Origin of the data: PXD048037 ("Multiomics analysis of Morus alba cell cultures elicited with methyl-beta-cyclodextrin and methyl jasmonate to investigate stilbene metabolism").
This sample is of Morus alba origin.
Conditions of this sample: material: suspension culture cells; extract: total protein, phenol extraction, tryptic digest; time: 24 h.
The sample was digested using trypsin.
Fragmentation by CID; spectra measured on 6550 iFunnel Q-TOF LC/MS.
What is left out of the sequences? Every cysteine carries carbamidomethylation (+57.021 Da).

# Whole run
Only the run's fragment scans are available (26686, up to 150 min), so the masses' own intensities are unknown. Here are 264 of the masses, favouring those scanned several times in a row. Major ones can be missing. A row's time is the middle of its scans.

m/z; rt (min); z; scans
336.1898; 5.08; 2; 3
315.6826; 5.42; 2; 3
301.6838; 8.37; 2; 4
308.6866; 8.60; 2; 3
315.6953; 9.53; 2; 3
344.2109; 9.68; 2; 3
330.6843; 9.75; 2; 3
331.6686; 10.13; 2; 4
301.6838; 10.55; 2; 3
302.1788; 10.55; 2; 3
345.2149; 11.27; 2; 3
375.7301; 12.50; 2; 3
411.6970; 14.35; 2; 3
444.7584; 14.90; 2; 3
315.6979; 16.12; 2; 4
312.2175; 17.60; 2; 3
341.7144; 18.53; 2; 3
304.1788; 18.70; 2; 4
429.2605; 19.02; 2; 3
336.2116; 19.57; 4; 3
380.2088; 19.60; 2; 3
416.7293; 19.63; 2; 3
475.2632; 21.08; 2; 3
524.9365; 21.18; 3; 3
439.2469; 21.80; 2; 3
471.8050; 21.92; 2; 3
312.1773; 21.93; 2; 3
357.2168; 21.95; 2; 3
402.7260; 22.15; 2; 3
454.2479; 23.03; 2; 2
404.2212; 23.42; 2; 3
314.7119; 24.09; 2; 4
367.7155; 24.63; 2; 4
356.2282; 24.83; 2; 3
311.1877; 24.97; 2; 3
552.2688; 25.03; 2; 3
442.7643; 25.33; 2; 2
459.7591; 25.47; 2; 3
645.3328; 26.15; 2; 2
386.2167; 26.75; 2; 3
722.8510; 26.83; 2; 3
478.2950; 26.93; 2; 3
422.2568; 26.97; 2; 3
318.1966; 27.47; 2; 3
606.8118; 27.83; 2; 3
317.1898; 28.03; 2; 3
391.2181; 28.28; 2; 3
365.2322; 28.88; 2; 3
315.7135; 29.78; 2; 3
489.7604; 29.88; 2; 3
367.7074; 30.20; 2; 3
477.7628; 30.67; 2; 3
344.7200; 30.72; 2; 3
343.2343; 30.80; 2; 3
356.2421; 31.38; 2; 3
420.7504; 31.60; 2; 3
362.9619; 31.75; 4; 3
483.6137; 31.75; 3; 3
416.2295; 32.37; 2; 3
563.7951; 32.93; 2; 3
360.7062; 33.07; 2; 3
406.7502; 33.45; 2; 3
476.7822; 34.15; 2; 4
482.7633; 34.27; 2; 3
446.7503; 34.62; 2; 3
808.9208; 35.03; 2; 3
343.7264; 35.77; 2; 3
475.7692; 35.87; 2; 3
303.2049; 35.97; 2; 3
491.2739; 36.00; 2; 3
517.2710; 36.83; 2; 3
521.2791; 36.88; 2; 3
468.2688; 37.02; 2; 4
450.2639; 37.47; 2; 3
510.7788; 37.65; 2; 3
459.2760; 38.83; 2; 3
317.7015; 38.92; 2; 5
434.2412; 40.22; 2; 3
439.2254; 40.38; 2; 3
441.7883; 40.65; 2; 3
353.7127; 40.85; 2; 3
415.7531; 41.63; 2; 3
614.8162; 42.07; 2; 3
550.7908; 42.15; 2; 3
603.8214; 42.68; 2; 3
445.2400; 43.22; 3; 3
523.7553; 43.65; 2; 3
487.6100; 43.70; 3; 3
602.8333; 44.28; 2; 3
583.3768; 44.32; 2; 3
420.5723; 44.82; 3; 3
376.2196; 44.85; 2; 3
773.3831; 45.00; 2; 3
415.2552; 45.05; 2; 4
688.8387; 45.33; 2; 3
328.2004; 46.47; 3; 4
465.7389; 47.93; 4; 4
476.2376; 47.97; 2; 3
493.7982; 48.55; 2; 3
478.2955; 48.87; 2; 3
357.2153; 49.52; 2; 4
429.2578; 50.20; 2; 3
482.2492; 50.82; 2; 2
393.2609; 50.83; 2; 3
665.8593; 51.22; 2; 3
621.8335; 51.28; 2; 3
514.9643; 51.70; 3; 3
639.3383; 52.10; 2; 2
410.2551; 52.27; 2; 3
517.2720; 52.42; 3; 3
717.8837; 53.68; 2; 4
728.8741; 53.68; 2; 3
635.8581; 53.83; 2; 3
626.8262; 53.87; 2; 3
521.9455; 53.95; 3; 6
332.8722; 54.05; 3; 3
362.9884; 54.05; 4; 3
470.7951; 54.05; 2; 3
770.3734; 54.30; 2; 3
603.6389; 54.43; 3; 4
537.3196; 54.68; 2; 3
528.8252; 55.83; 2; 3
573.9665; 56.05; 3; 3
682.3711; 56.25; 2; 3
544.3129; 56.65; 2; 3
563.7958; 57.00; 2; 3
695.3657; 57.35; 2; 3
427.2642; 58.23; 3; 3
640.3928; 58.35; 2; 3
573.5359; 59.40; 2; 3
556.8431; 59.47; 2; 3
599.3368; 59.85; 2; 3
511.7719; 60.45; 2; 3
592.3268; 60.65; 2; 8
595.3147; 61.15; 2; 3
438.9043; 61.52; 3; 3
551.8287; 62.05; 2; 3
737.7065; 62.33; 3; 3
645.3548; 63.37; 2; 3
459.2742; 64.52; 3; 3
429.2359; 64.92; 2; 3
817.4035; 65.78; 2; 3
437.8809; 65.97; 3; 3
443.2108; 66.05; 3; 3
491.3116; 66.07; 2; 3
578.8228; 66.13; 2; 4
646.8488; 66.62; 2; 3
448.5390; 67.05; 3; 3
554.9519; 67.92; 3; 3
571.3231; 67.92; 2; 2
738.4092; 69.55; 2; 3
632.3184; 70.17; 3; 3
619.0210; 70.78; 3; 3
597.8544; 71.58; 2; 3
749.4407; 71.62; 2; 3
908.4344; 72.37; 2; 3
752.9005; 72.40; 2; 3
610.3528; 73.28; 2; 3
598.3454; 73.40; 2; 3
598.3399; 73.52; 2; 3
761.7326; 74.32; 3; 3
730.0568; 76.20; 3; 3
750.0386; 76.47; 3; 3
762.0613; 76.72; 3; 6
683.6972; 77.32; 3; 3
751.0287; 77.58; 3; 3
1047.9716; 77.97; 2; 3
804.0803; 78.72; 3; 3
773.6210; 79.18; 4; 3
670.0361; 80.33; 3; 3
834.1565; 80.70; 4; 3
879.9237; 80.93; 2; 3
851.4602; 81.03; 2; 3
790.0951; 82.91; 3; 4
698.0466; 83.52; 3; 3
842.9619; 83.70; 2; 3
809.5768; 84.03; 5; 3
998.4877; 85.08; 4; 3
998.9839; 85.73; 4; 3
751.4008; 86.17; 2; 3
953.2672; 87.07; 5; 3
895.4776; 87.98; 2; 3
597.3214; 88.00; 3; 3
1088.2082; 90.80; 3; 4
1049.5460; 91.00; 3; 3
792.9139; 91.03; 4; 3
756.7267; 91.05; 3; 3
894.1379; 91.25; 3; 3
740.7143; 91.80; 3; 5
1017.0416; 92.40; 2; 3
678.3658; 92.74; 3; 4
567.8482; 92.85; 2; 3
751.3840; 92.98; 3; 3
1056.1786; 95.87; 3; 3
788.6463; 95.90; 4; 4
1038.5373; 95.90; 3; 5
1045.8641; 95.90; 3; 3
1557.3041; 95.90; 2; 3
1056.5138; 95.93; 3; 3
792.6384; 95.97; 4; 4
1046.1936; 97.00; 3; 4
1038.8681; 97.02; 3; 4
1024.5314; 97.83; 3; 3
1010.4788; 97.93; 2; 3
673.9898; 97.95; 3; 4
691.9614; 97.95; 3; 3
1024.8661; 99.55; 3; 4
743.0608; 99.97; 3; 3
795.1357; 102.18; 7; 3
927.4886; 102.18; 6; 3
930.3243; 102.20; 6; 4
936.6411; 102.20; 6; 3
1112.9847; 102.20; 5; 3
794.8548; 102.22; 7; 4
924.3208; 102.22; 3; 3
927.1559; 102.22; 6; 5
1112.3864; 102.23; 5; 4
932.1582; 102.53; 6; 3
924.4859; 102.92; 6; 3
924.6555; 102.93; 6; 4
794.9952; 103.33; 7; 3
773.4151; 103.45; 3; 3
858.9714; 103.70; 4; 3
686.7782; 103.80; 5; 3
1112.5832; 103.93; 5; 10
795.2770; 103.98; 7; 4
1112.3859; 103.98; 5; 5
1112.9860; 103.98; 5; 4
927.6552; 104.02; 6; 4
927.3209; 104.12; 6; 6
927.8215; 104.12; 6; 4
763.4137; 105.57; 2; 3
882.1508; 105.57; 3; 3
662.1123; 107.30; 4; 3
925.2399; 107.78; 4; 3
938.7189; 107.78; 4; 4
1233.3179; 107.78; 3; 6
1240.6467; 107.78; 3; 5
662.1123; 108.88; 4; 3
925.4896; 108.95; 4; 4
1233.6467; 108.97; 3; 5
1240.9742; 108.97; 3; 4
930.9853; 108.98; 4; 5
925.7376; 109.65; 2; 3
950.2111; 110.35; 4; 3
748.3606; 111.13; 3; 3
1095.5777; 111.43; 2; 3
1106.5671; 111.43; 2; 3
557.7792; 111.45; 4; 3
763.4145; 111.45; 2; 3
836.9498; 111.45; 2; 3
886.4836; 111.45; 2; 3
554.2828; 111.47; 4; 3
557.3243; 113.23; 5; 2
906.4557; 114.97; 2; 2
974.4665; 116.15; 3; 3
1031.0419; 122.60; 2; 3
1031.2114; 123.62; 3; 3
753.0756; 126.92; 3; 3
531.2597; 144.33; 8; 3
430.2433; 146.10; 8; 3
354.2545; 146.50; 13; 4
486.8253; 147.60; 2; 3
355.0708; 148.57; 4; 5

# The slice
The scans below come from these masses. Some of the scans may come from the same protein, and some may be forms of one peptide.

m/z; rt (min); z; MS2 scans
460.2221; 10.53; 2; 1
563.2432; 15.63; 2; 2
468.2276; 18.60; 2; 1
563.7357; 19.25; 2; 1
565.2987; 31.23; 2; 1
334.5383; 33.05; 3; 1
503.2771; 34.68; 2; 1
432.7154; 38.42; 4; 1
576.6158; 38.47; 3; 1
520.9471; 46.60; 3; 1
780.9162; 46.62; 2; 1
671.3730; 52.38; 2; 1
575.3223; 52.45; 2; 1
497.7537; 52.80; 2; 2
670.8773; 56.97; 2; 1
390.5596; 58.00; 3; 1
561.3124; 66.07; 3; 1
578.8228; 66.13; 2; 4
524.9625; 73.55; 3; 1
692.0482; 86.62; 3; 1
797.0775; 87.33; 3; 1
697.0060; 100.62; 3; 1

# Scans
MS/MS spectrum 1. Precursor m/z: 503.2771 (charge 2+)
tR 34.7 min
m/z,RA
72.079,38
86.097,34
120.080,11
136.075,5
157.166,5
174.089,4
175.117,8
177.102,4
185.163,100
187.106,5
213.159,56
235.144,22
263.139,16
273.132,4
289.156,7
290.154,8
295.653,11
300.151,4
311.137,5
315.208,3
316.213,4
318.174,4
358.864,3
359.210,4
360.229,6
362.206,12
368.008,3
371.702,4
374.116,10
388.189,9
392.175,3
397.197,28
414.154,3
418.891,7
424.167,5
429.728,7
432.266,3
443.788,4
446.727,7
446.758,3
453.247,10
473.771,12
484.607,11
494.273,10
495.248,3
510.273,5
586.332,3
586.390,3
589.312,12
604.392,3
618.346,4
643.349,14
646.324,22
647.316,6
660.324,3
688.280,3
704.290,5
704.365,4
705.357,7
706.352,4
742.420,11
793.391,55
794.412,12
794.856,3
Explained peaks: 175.12 is y1 +R; 289.16 is y2 +N; 589.31 is y5 +SNV; 646.32 is y6 +G; 793.39 is y7 +F; 397.20 is y7²⁺; 446.73 is y8²⁺ +V; 213.16 is b2 +LV; 360.23 is b3 +F; 388.19 is y7-H2O²⁺; 185.16 is a2; 494.27 is precursor-H2O²⁺; 72.08 is V immonium; 86.10 is L/I immonium; 120.08 is F immonium
Assignment: LVFGSNVNR 0.95

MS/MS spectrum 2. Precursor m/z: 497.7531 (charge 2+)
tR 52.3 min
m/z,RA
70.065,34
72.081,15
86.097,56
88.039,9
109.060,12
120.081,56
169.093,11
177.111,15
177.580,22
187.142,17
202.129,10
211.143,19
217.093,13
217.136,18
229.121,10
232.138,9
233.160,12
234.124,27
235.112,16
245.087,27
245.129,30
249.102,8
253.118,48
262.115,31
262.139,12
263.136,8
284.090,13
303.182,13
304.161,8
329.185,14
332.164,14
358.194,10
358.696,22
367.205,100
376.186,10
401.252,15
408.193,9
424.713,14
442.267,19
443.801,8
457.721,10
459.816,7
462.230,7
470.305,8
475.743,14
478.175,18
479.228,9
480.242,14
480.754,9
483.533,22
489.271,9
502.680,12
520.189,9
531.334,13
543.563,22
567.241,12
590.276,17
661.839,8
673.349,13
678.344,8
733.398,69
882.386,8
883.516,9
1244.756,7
Explained peaks: 232.14 is y2 +GR; 489.27 is y5 +TGV; 733.40 is y7 +PF; 367.21 is y7²⁺; 262.12 is b2 +FN; 358.19 is y7-H2O²⁺; 358.70 is y7-NH3²⁺; 245.09 is b2-NH3; 234.12 is a2; 70.07 is P immonium; 72.08 is V immonium; 120.08 is F immonium
Assignment: FNPFTGVGR 0.60

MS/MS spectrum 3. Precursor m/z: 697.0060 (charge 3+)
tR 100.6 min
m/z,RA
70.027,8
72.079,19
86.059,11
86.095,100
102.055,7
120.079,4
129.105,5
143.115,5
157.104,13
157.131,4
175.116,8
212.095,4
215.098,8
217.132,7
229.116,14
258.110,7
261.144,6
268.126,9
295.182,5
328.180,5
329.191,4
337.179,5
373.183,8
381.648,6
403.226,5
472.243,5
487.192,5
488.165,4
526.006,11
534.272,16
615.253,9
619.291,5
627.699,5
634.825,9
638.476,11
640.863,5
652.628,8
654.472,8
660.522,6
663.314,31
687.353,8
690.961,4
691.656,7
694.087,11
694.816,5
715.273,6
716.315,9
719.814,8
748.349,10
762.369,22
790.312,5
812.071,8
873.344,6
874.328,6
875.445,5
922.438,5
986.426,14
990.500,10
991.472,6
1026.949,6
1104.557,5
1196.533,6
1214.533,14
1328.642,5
Explained peaks: 175.12 is y1 +R; 403.23 is y3 +EV; 534.27 is y4 +M; 663.31 is y5 +E; 762.37 is y6 +V; 875.45 is y7 +L; 990.50 is y8 +D; 215.10 is b2 +VD; 615.25 is b6; 873.34 is b8 +EE; 986.43 is b9 +L; 1214.53 is b11 +LD; 373.18 is y6-NH3²⁺; 1328.64 is y11-NH3; 268.13 is b3-H2O; 1196.53 is b11-H2O; 229.12 is int(LD); 72.08 is V immonium; 86.10 is L/I immonium; 102.06 is E immonium
Assignment: VDAVDDEELLDLVEMEVR 0.99

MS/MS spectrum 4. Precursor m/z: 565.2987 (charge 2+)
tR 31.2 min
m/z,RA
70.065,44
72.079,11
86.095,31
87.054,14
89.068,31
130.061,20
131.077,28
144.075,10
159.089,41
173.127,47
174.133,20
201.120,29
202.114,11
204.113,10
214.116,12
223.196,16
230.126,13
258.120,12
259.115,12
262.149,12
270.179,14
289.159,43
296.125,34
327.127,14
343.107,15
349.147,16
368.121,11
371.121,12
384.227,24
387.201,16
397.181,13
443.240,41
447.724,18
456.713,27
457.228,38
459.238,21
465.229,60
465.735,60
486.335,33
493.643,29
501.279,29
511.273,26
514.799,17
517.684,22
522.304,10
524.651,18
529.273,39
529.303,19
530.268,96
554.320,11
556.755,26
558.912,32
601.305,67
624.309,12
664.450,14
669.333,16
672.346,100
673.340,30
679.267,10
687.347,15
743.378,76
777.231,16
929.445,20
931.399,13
Explained peaks: 289.16 is y3 +GGR; 443.24 is y5 +PG; 530.27 is y6 +S; 601.31 is y7 +A; 672.35 is y8 +A; 743.38 is y9 +A; 929.45 is y10 +W; 465.23 is y10²⁺; 201.12 is b2 +TV; 387.20 is b3 +W; 529.27 is b5 +AA; 687.35 is b7 +AS; 456.71 is y10-NH3²⁺; 511.27 is b5-H2O; 669.33 is b7-H2O; 173.13 is a2; 501.28 is a5; 214.12 is int(AAA); 70.07 is P immonium; 72.08 is V immonium; 159.09 is W immonium; 465.74 is y10²⁺+i
Assignment: TVWAAASPGGGR 0.90

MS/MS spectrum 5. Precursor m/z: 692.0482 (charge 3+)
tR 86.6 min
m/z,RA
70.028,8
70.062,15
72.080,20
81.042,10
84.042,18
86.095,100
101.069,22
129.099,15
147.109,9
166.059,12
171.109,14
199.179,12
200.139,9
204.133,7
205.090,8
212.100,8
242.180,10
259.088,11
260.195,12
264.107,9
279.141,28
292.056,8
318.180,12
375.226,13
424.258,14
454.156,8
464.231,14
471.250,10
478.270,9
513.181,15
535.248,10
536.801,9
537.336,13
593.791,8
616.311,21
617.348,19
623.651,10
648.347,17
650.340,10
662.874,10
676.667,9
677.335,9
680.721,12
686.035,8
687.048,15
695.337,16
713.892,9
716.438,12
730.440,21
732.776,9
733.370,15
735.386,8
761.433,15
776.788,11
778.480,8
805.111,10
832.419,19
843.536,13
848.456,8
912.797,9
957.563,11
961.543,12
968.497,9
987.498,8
Explained peaks: 260.20 is y2 +LK; 375.23 is y3 +D; 617.35 is y5 +EL; 730.44 is y6 +I; 957.56 is y8 +NI; 713.89 is y12²⁺; 166.06 is b1 +[Formyl]-H; 279.14 is b2 +I; 648.35 is b5 +LQQ; 761.43 is b6 +L; 616.31 is b10²⁺; 686.04 is precursor-H2O³⁺; 86.10 is L/I immonium
Assignment: [Formyl]-HILQQLQNNNIIELDLK 0.85

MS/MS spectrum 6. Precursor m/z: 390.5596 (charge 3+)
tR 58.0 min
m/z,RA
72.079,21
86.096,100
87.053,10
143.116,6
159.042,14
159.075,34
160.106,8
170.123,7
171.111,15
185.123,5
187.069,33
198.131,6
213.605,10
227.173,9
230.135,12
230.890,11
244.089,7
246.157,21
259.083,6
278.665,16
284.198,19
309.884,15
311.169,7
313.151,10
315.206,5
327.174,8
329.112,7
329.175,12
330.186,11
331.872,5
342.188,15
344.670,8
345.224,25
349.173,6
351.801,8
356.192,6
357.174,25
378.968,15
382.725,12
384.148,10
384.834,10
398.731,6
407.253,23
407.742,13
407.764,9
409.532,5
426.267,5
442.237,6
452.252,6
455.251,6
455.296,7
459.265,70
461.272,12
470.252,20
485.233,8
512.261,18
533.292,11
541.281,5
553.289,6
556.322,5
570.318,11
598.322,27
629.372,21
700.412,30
Explained peaks: 246.16 is y2 +AR; 345.22 is y3 +V; 459.27 is y4 +N; 230.14 is y4²⁺; 629.37 is y6 +GL; 700.41 is y7 +A; 407.25 is y8²⁺ +I; 187.07 is b2 +DA; 244.09 is b3 +G; 357.17 is b4 +I; 470.25 is b5 +I; 598.32 is b7 +AG; 442.24 is y4-NH3; 398.73 is y8-NH3²⁺; 452.25 is b5-H2O; 159.08 is a2; 570.32 is a7; 143.12 is int(GI-CO); 171.11 is int(GI); 227.17 is int(II); 284.20 is int(GII); 356.19 is int(AGLN); 72.08 is V immonium; 86.10 is L/I immonium
Assignment: DAGIIAGLNVAR 0.99

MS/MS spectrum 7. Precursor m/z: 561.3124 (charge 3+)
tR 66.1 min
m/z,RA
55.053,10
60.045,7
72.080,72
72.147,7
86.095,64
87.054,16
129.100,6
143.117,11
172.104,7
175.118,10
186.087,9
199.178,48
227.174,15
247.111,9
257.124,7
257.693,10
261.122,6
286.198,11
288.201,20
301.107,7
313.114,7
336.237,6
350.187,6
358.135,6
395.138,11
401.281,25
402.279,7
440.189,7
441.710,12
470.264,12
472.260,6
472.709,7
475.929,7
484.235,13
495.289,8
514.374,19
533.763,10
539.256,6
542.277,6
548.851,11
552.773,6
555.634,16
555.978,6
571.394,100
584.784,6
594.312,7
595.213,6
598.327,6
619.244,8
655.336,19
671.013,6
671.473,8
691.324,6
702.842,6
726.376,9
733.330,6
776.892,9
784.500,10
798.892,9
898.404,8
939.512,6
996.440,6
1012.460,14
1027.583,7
Explained peaks: 175.12 is y1 +R; 288.20 is y2 +L; 401.28 is y3 +L; 514.37 is y4 +L; 571.39 is y5 +G; 286.20 is y5²⁺; 784.50 is y7 +NV; 1027.58 is y10 +AGD; 227.17 is b2 +IL; 470.26 is b4 +DQ; 655.34 is b6 +GQ; 726.38 is b7 +A; 1012.46 is b10 +GDN; 939.51 is y9-NH3; 598.33 is y12-NH3²⁺; 199.18 is a2; 555.63 is precursor-NH3³⁺; 186.09 is int(QG); 257.12 is int(GQA); 358.14 is int(AGDN); 72.08 is V immonium; 86.10 is L/I immonium; 87.05 is N immonium
Assignment: ILDQGQAGDNVGLLLR 0.99

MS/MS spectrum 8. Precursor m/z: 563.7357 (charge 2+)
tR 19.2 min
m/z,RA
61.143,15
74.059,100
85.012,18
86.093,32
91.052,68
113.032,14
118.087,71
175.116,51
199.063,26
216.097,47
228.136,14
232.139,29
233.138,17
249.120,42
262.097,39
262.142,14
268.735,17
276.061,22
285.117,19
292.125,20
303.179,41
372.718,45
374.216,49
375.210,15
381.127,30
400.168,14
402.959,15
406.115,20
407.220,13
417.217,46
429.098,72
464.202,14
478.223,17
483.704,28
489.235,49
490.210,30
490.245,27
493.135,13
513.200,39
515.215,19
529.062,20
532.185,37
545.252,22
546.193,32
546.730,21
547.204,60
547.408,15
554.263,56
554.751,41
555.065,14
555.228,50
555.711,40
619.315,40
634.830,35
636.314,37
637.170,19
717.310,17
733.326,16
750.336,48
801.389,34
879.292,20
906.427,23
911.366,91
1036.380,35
Explained peaks: 175.12 is y1 +R; 232.14 is y2 +G; 303.18 is y3 +A; 374.22 is y4 +A; 489.24 is y5 +D; 636.31 is y6 +F; 911.37 is y8 +CN[Deamidated]; 513.20 is y9²⁺ +N; 216.10 is b2 +TN; 733.33 is y7-H2O; 74.06 is a1; 555.23 is precursor-NH3²⁺
Assignment: TNCN[Deamidated]FDAAGR 0.99

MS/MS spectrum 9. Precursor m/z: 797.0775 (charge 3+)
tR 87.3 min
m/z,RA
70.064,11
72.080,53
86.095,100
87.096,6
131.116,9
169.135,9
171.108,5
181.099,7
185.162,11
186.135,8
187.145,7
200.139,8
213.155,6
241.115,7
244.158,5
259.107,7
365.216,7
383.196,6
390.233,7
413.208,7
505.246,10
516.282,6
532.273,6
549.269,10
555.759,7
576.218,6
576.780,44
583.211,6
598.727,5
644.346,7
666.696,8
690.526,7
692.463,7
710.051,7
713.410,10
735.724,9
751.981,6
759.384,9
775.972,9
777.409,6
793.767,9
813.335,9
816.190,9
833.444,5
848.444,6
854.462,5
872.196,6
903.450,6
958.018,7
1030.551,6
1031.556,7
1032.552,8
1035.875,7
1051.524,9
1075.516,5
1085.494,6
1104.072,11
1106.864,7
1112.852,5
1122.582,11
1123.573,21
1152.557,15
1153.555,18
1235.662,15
Explained peaks: 365.22 is y3 +FAK; 1152.56 is y10; 576.78 is y10²⁺; 505.25 is b10²⁺; 1122.58 is b11 +I; 1235.66 is b12 +I; 200.14 is y2-H2O; 185.16 is a2; 70.06 is P immonium; 72.08 is V immonium; 86.10 is L/I immonium; 1153.56 is y10+i
Assignment: VLTIHGSADDIIPVEDAFEFAK via the M+2 peak 0.50

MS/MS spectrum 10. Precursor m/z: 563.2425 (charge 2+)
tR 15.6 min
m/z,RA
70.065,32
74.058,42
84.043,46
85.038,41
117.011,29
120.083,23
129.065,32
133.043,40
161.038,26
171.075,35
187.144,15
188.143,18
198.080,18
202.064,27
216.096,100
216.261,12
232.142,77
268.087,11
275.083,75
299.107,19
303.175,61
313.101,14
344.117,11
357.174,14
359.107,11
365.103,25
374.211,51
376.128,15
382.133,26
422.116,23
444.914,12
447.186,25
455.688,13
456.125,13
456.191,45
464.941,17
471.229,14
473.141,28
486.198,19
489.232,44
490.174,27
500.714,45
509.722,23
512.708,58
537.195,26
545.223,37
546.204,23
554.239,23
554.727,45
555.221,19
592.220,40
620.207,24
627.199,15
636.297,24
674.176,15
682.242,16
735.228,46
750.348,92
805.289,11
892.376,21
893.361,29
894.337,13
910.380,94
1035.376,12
Relative to scan 8, the neutral mass is about 0.99 Da lighter. The peaks in common include scan 8's b2, y2, y3, y4 and y5. Moved by the same mass, divided by the ion's charge: that scan's y8 to 910.38, y9²⁺ to 512.71.
Explained peaks: 232.14 is y2 +GR; 303.18 is y3 +A; 374.21 is y4 +A; 489.23 is y5 +D; 636.30 is y6 +F; 750.35 is y7 +N; 910.38 is y8 +C; 455.69 is y8²⁺; 512.71 is y9²⁺ +N; 216.10 is b2 +TN; 376.13 is b3 +C; 490.17 is b4 +N; 894.34 is b8; 471.23 is y5-H2O; 892.38 is y8-H2O; 893.36 is y8-NH3; 447.19 is y8-NH3²⁺; 359.11 is b3-NH3; 473.14 is b4-NH3; 620.21 is b5-NH3; 735.23 is b6-NH3; 805.29 is b7-H2O; 554.24 is precursor-H2O²⁺; 554.73 is precursor-NH3²⁺; 129.07 is int(AG); 120.08 is F immonium; 133.04 is C(cam) immonium
Assignment: TNCNFDAAGR 0.99

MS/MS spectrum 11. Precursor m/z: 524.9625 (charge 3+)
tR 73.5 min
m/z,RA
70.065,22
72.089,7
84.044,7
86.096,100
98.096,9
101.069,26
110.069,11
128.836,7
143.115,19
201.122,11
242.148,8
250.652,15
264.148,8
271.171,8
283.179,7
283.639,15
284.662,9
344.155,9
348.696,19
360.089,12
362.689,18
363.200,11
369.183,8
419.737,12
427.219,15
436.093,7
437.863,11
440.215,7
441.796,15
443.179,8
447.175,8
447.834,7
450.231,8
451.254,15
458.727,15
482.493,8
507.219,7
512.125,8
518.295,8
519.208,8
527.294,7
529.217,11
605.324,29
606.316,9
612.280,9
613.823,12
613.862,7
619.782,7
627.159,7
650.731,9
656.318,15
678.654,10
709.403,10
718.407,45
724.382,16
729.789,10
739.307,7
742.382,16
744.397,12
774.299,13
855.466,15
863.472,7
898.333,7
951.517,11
Explained peaks: 518.30 is y4; 605.32 is y5 +S; 718.41 is y6 +I; 527.29 is b4; 264.15 is b4²⁺; 742.38 is b6 +QS; 855.47 is b7 +I; 271.17 is y2-NH3; 451.25 is y8-NH3²⁺; 724.38 is b6-H2O; 362.69 is b6-H2O²⁺; 951.52 is b8-NH3; 84.04 is E-H2O immonium; 86.10 is L/I immonium; 101.07 is Q immonium; 110.07 is H immonium
Assignment: LHYLQSIISETLR 0.90

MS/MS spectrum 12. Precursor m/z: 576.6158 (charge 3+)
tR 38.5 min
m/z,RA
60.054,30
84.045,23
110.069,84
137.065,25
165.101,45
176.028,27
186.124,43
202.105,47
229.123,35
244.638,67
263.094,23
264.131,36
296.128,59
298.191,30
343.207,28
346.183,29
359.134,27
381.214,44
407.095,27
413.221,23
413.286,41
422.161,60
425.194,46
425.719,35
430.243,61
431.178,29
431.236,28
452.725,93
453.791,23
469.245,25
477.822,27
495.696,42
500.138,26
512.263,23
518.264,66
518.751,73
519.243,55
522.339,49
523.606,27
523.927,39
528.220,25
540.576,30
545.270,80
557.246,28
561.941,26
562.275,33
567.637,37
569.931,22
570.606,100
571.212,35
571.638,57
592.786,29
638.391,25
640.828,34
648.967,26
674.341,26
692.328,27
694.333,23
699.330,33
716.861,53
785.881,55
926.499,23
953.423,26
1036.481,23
Explained peaks: 343.21 is y3 +PAR; 430.24 is y4 +S; 545.27 is y5 +D; 692.33 is y6 +F; 716.86 is y12²⁺; 523.93 is y13³⁺ +H; 674.34 is b6; 1036.48 is b9 +TFN; 518.75 is b9²⁺; 413.22 is y4-NH3; 264.13 is y5-H2O²⁺; 519.24 is y9-NH3²⁺; 452.73 is b8-H2O²⁺; 570.61 is precursor-H2O³⁺; 84.05 is Q-NH3 immonium; 110.07 is H immonium
Assignment: TGHQLHTFNFDSPAR 0.90

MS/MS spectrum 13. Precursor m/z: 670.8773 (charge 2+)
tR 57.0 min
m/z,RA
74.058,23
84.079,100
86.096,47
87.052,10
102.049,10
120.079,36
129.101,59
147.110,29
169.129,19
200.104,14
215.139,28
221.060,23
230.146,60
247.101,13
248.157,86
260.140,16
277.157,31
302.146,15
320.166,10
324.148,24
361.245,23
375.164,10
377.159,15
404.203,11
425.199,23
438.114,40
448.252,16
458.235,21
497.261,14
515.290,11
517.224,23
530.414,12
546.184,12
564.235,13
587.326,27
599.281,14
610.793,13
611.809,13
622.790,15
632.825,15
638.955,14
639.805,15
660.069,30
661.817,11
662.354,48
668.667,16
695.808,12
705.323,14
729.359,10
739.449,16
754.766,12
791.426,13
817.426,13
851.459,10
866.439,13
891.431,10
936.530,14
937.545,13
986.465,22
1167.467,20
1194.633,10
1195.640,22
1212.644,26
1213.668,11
Explained peaks: 147.11 is y1 +K; 248.16 is y2 +T; 361.25 is y3 +L; 936.53 is y8; 1212.64 is y10 +FE; 1194.63 is b10; 129.10 is y1-H2O; 230.15 is y2-H2O; 458.24 is b4-H2O; 662.35 is precursor-NH3²⁺; 74.06 is T immonium; 84.08 is K-NH3 immonium; 86.10 is L/I immonium; 120.08 is F immonium
Assignment: KFEAEIYVLTK 0.99

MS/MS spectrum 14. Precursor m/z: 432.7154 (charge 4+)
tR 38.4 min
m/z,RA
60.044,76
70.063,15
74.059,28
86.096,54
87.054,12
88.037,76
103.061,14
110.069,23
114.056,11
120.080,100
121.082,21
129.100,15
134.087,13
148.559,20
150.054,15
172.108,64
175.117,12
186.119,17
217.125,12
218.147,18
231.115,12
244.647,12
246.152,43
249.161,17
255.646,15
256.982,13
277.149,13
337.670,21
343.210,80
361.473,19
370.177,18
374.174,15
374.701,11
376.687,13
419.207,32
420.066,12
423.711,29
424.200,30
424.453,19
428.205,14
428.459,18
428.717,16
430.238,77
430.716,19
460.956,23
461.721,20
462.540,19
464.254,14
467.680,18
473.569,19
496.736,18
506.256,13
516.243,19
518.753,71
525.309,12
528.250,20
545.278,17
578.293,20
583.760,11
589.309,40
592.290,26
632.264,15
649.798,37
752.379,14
The same neutral mass as scan 12, at another charge and at about the same time. The peaks in common include that scan's b9²⁺, y3, y4 and y5.
Explained peaks: 175.12 is y1 +R; 246.15 is y2 +A; 343.21 is y3 +P; 172.11 is y3²⁺; 430.24 is y4 +S; 545.28 is y5 +D; 424.20 is b4; 337.67 is b6²⁺ +LH; 461.72 is b8²⁺ +TF; 518.75 is b9²⁺ +N; 592.29 is b10²⁺ +F; 649.80 is b11²⁺ +D; 462.54 is b12³⁺ +S; 528.25 is y5-NH3; 74.06 is a1; 428.21 is precursor-H2O⁴⁺; 428.46 is precursor-NH3⁴⁺; 60.04 is S immonium; 70.06 is P immonium; 86.10 is L/I immonium; 87.05 is N immonium; 110.07 is H immonium; 120.08 is F immonium; 121.08 is F immonium+i
Assignment: TGHQLHTFNFDSPAR 0.99

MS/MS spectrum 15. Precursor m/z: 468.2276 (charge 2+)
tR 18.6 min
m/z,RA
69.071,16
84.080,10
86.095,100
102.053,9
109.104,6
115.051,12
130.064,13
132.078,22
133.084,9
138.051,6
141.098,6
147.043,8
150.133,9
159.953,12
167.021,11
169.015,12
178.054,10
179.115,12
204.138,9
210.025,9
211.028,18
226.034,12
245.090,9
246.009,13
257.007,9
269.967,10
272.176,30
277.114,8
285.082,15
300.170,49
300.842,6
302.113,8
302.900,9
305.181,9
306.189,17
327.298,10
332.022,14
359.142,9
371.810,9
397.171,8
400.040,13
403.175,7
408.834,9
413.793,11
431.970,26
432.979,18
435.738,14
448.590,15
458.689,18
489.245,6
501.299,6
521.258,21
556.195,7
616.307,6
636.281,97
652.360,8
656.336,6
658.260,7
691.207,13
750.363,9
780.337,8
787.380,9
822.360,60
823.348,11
Explained peaks: 305.18 is y3 +TGK; 521.26 is y5 +SE; 636.28 is y6 +D; 822.36 is y7 +W; 300.17 is b2 +IW; 403.18 is y7-NH3²⁺; 272.18 is a2; 84.08 is K-NH3 immonium; 86.10 is L/I immonium
Assignment: IWDSETGK 0.98

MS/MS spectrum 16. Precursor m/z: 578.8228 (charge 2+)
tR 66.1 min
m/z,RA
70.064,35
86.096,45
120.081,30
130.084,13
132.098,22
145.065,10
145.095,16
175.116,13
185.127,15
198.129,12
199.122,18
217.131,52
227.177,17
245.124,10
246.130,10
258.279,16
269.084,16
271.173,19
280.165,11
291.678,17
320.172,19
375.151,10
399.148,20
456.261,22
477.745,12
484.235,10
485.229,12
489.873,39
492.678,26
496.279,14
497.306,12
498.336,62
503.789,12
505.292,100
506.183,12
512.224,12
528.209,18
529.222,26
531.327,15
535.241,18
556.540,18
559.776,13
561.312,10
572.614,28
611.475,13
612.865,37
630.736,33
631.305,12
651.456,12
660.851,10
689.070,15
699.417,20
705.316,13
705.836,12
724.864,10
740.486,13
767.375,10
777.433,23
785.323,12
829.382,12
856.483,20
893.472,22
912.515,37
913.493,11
Explained peaks: 175.12 is y1 +R; 498.34 is y4 +PII; 912.52 is y8; 505.29 is y9²⁺ +P; 245.12 is b2 +FP; 271.17 is y2-NH3; 496.28 is y9-H2O²⁺; 528.21 is b5-H2O; 217.13 is a2; 399.15 is int(PGDE); 70.06 is P immonium; 86.10 is L/I immonium; 120.08 is F immonium
Assignment: FPGDEIPIIR 0.90

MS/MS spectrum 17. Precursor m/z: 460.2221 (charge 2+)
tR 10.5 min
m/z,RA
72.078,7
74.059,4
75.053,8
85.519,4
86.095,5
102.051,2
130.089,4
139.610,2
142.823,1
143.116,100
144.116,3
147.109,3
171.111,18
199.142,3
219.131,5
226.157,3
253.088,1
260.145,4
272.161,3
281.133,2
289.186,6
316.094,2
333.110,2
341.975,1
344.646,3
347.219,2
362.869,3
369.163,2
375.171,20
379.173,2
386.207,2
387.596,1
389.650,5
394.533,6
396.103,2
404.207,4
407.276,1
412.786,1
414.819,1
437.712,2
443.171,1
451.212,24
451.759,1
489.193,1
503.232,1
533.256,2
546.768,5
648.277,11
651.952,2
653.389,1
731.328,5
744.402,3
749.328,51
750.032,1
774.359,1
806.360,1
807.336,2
Explained peaks: 289.19 is y3 +AAK; 404.21 is y4 +D; 533.26 is y5 +E; 648.28 is y6 +D; 749.33 is y7 +T; 375.17 is y7²⁺; 171.11 is b2 +GI; 272.16 is b3 +T; 386.21 is y4-H2O; 731.33 is y7-H2O; 143.12 is a2; 451.21 is precursor-H2O²⁺; 74.06 is T immonium; 86.10 is L/I immonium
Assignment: GITDEDAAK 0.95

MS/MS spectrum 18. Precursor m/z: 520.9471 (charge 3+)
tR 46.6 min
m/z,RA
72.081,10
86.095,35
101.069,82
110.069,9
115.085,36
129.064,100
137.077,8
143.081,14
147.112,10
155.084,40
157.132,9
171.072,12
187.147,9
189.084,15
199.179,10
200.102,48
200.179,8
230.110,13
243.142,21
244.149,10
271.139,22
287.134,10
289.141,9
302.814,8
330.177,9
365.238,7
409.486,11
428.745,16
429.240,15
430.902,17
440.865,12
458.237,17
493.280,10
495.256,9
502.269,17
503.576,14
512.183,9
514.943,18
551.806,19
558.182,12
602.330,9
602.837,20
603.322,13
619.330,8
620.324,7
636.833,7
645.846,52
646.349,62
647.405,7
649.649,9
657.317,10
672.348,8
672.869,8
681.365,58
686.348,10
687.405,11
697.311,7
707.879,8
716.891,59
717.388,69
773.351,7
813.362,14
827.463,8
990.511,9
Explained peaks: 551.81 is y9²⁺; 602.33 is y10²⁺ +T; 645.85 is y11²⁺ +S; 681.37 is y12²⁺ +A; 129.06 is b2 +GA; 200.10 is b3 +A; 271.14 is b4 +A; 428.75 is y7-H2O²⁺; 429.24 is y7-NH3²⁺; 707.88 is y13-H2O²⁺; 101.07 is a2; 243.14 is a4; 514.94 is precursor-H2O³⁺; 115.09 is int(AA-CO); 143.08 is int(AA); 189.08 is int(ST); 72.08 is V immonium; 86.10 is L/I immonium; 646.35 is y11²⁺+i
Assignment: GAAASTIDEVKETIR 0.90

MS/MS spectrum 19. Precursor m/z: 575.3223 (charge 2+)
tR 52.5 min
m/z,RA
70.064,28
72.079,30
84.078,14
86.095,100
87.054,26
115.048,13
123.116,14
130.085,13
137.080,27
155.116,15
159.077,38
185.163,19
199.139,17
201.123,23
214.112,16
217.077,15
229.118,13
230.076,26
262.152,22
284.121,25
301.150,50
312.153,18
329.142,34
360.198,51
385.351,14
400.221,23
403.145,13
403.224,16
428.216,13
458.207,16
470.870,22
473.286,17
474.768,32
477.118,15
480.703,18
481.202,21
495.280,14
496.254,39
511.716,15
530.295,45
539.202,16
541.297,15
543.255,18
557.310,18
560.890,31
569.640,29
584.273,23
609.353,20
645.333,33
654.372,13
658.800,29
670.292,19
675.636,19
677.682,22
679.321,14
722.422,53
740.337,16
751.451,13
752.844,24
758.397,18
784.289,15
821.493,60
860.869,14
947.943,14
Explained peaks: 262.15 is y2 +SR; 496.25 is y4 +YA; 722.42 is y6 +LL; 821.49 is y7 +V; 230.08 is b3 +GGD; 329.14 is b4 +V; 428.22 is b5 +V; 541.30 is b6 +L; 654.37 is b7 +L; 87.05 is a2; 301.15 is a4; 400.22 is a5; 72.08 is V immonium; 86.10 is L/I immonium
Assignment: GGDVVLLYASR 0.98

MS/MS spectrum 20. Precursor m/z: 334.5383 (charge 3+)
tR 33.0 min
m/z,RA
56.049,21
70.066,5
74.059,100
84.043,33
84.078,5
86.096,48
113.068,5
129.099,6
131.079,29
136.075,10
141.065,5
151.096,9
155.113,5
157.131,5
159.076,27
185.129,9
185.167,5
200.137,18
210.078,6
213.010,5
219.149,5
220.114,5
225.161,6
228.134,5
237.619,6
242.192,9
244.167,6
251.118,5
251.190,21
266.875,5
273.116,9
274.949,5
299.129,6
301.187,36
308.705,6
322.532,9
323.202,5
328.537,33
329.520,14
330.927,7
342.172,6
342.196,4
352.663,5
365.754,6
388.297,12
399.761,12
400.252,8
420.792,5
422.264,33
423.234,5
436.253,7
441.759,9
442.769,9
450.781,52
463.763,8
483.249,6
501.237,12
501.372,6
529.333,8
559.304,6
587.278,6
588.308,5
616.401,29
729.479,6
Explained peaks: 74.06 is y1²⁺ +K; 388.30 is y3 +LK; 501.37 is y4 +L; 251.19 is y4²⁺; 616.40 is y5 +D; 308.71 is y5²⁺; 729.48 is y6 +L; 422.26 is y7²⁺ +N; 450.78 is y8²⁺ +G; 159.08 is b2 +TG; 273.12 is b3 +N; 501.24 is b5 +LD; 141.07 is b2-H2O; 131.08 is a2; 328.54 is precursor-H2O³⁺; 200.14 is int(NL-CO); 228.13 is int(NL); 86.10 is L/I immonium
Assignment: TGNLDLLKK 0.99

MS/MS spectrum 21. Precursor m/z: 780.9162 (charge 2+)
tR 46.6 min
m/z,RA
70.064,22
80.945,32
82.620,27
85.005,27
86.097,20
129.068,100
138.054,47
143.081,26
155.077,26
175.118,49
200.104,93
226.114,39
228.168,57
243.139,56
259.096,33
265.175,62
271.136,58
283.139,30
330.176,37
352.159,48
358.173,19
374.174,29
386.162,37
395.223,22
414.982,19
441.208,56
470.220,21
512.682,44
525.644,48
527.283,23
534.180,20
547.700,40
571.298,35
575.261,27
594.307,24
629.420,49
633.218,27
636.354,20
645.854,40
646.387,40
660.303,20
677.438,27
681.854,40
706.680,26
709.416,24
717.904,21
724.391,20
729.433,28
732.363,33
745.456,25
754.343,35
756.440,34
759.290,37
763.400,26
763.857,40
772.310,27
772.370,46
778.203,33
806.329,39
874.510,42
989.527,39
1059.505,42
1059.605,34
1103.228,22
The same neutral mass as scan 18, in a different charge state and at about the same time. Recurring here: scan 18's b2, b3, b4 and y11²⁺.
Explained peaks: 175.12 is y1 +R; 646.39 is y5; 745.46 is y6 +V; 874.51 is y7 +E; 989.53 is y8 +D; 645.85 is y11²⁺ +STI; 129.07 is b2 +GA; 200.10 is b3 +A; 271.14 is b4 +A; 358.17 is b5 +S; 441.21 is b6-H2O; 330.18 is a5; 86.10 is L/I immonium
Assignment: GAAASTIDEVKETIR 0.99

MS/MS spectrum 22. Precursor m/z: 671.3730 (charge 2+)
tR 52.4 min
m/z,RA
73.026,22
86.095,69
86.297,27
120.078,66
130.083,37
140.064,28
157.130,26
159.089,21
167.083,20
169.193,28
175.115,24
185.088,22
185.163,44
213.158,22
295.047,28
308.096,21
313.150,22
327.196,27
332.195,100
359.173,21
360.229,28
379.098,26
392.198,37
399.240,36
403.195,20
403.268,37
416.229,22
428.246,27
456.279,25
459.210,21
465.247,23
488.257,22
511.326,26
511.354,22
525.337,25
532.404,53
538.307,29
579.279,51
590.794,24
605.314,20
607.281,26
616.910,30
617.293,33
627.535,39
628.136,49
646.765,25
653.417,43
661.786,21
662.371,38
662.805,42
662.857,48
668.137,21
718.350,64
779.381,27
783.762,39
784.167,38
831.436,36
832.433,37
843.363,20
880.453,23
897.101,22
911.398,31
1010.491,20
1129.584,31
Explained peaks: 488.26 is y5; 617.29 is y6 +E; 718.35 is y7 +T; 831.44 is y8 +I; 1129.58 is y11 +ANL; 213.16 is b2 +LV; 511.33 is b5 +ANL; 185.16 is a2; 662.37 is precursor-H2O²⁺; 662.86 is precursor-NH3²⁺; 86.10 is L/I immonium; 832.43 is y8+i
Assignment: LVANLITEAGANR 0.90

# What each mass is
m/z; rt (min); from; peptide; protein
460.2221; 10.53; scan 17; GITDEDAAK; Succinate--CoA ligase [ADP-forming] subunit beta, mitochondrial (W9R0G6)
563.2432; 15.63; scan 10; TNCNFDAAGR; Osmotin (V5XVK5)
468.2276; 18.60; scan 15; IWDSETGK; Eukaryotic translation initiation factor 3 subunit I (W9SJS4)
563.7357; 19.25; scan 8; TNCN[Deamidated]FDAAGR; Osmotin (V5XVK5)
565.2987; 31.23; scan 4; TVWAAASPGGGR; Osmotin (V5XVK5)
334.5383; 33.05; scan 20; TGNLDLLKK; Putative ankyrin repeat protein (W9RTB3)
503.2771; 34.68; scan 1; LVFGSNVNR; Ubiquitin fusion degradation protein 1-like protein (W9QMV4)
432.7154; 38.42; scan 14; TGHQLHTFNFDSPAR; Eukaryotic translation initiation factor 3 subunit I (W9SJS4)
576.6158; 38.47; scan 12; TGHQLHTFNFDSPAR; Eukaryotic translation initiation factor 3 subunit I (W9SJS4)
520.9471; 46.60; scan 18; GAAASTIDEVKETIR; Succinate--CoA ligase [ADP-forming] subunit beta, mitochondrial (W9R0G6)
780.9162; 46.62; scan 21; GAAASTIDEVKETIR; Succinate--CoA ligase [ADP-forming] subunit beta, mitochondrial (W9R0G6)
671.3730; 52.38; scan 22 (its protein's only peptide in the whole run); LVANLITEAGANR; ribose-phosphate diphosphokinase (W9R574) (rests on one peptide)
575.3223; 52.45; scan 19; GGDVVLLYASR; Peptidase S9 prolyl oligopeptidase catalytic domain-containing protein (W9QJY9)
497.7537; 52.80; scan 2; FNPFTGVGR (uncertain); Ubiquitin fusion degradation protein 1-like protein (W9QMV4), if the peptide is right
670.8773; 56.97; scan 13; KFEAEIYVLTK; Elongation factor Tu (W9QVI5)
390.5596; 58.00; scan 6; DAGIIAGLNVAR; Luminal-binding protein 5 (W9RWI9)
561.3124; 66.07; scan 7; ILDQGQAGDNVGLLLR; Elongation factor Tu (W9QVI5)
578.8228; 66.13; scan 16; FPGDEIPIIR; Elongation factor Tu (W9QVI5)
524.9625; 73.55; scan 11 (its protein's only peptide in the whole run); LHYLQSIISETLR; Cytochrome P450 81D1 (W9R990) (rests on one peptide)
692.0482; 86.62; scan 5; [Formyl]-HILQQLQNNNIIELDLK; 40S ribosomal protein S19-1 (W9QIN8)
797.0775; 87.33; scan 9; VLTIHGSADDIIPVEDAFEFAK via the M+2 peak (uncertain); Peptidase S9 prolyl oligopeptidase catalytic domain-containing protein (W9QJY9), if the peptide is right
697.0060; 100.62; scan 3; VDAVDDEELLDLVEMEVR; Elongation factor Tu (W9QVI5)

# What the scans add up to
- Scans 3, 7, 13 and 16: 4 peptides of Elongation factor Tu (L484_025018, W9QVI5, Morus notabilis). These scans cover residues 214-231, 239-248, 344-359 and 383-393 of its 473 residues.
- Scans 4, 8 and 10: 2 peptides of Osmotin (V5XVK5, Morus alba). These scans cover residues 26-37 and 62-71 of its 231 residues.
- Scans 12, 14 and 15: 2 peptides of Eukaryotic translation initiation factor 3 subunit I (L484_004610, W9SJS4, Morus notabilis). These scans cover residues 186-200 and 275-282 of its 429 residues.
- Scans 17, 18 and 21: 2 peptides of Succinate--CoA ligase [ADP-forming] subunit beta, mitochondrial (L484_005931, W9R0G6, Morus notabilis). These scans cover residues 49-63 and 189-197 of its 422 residues.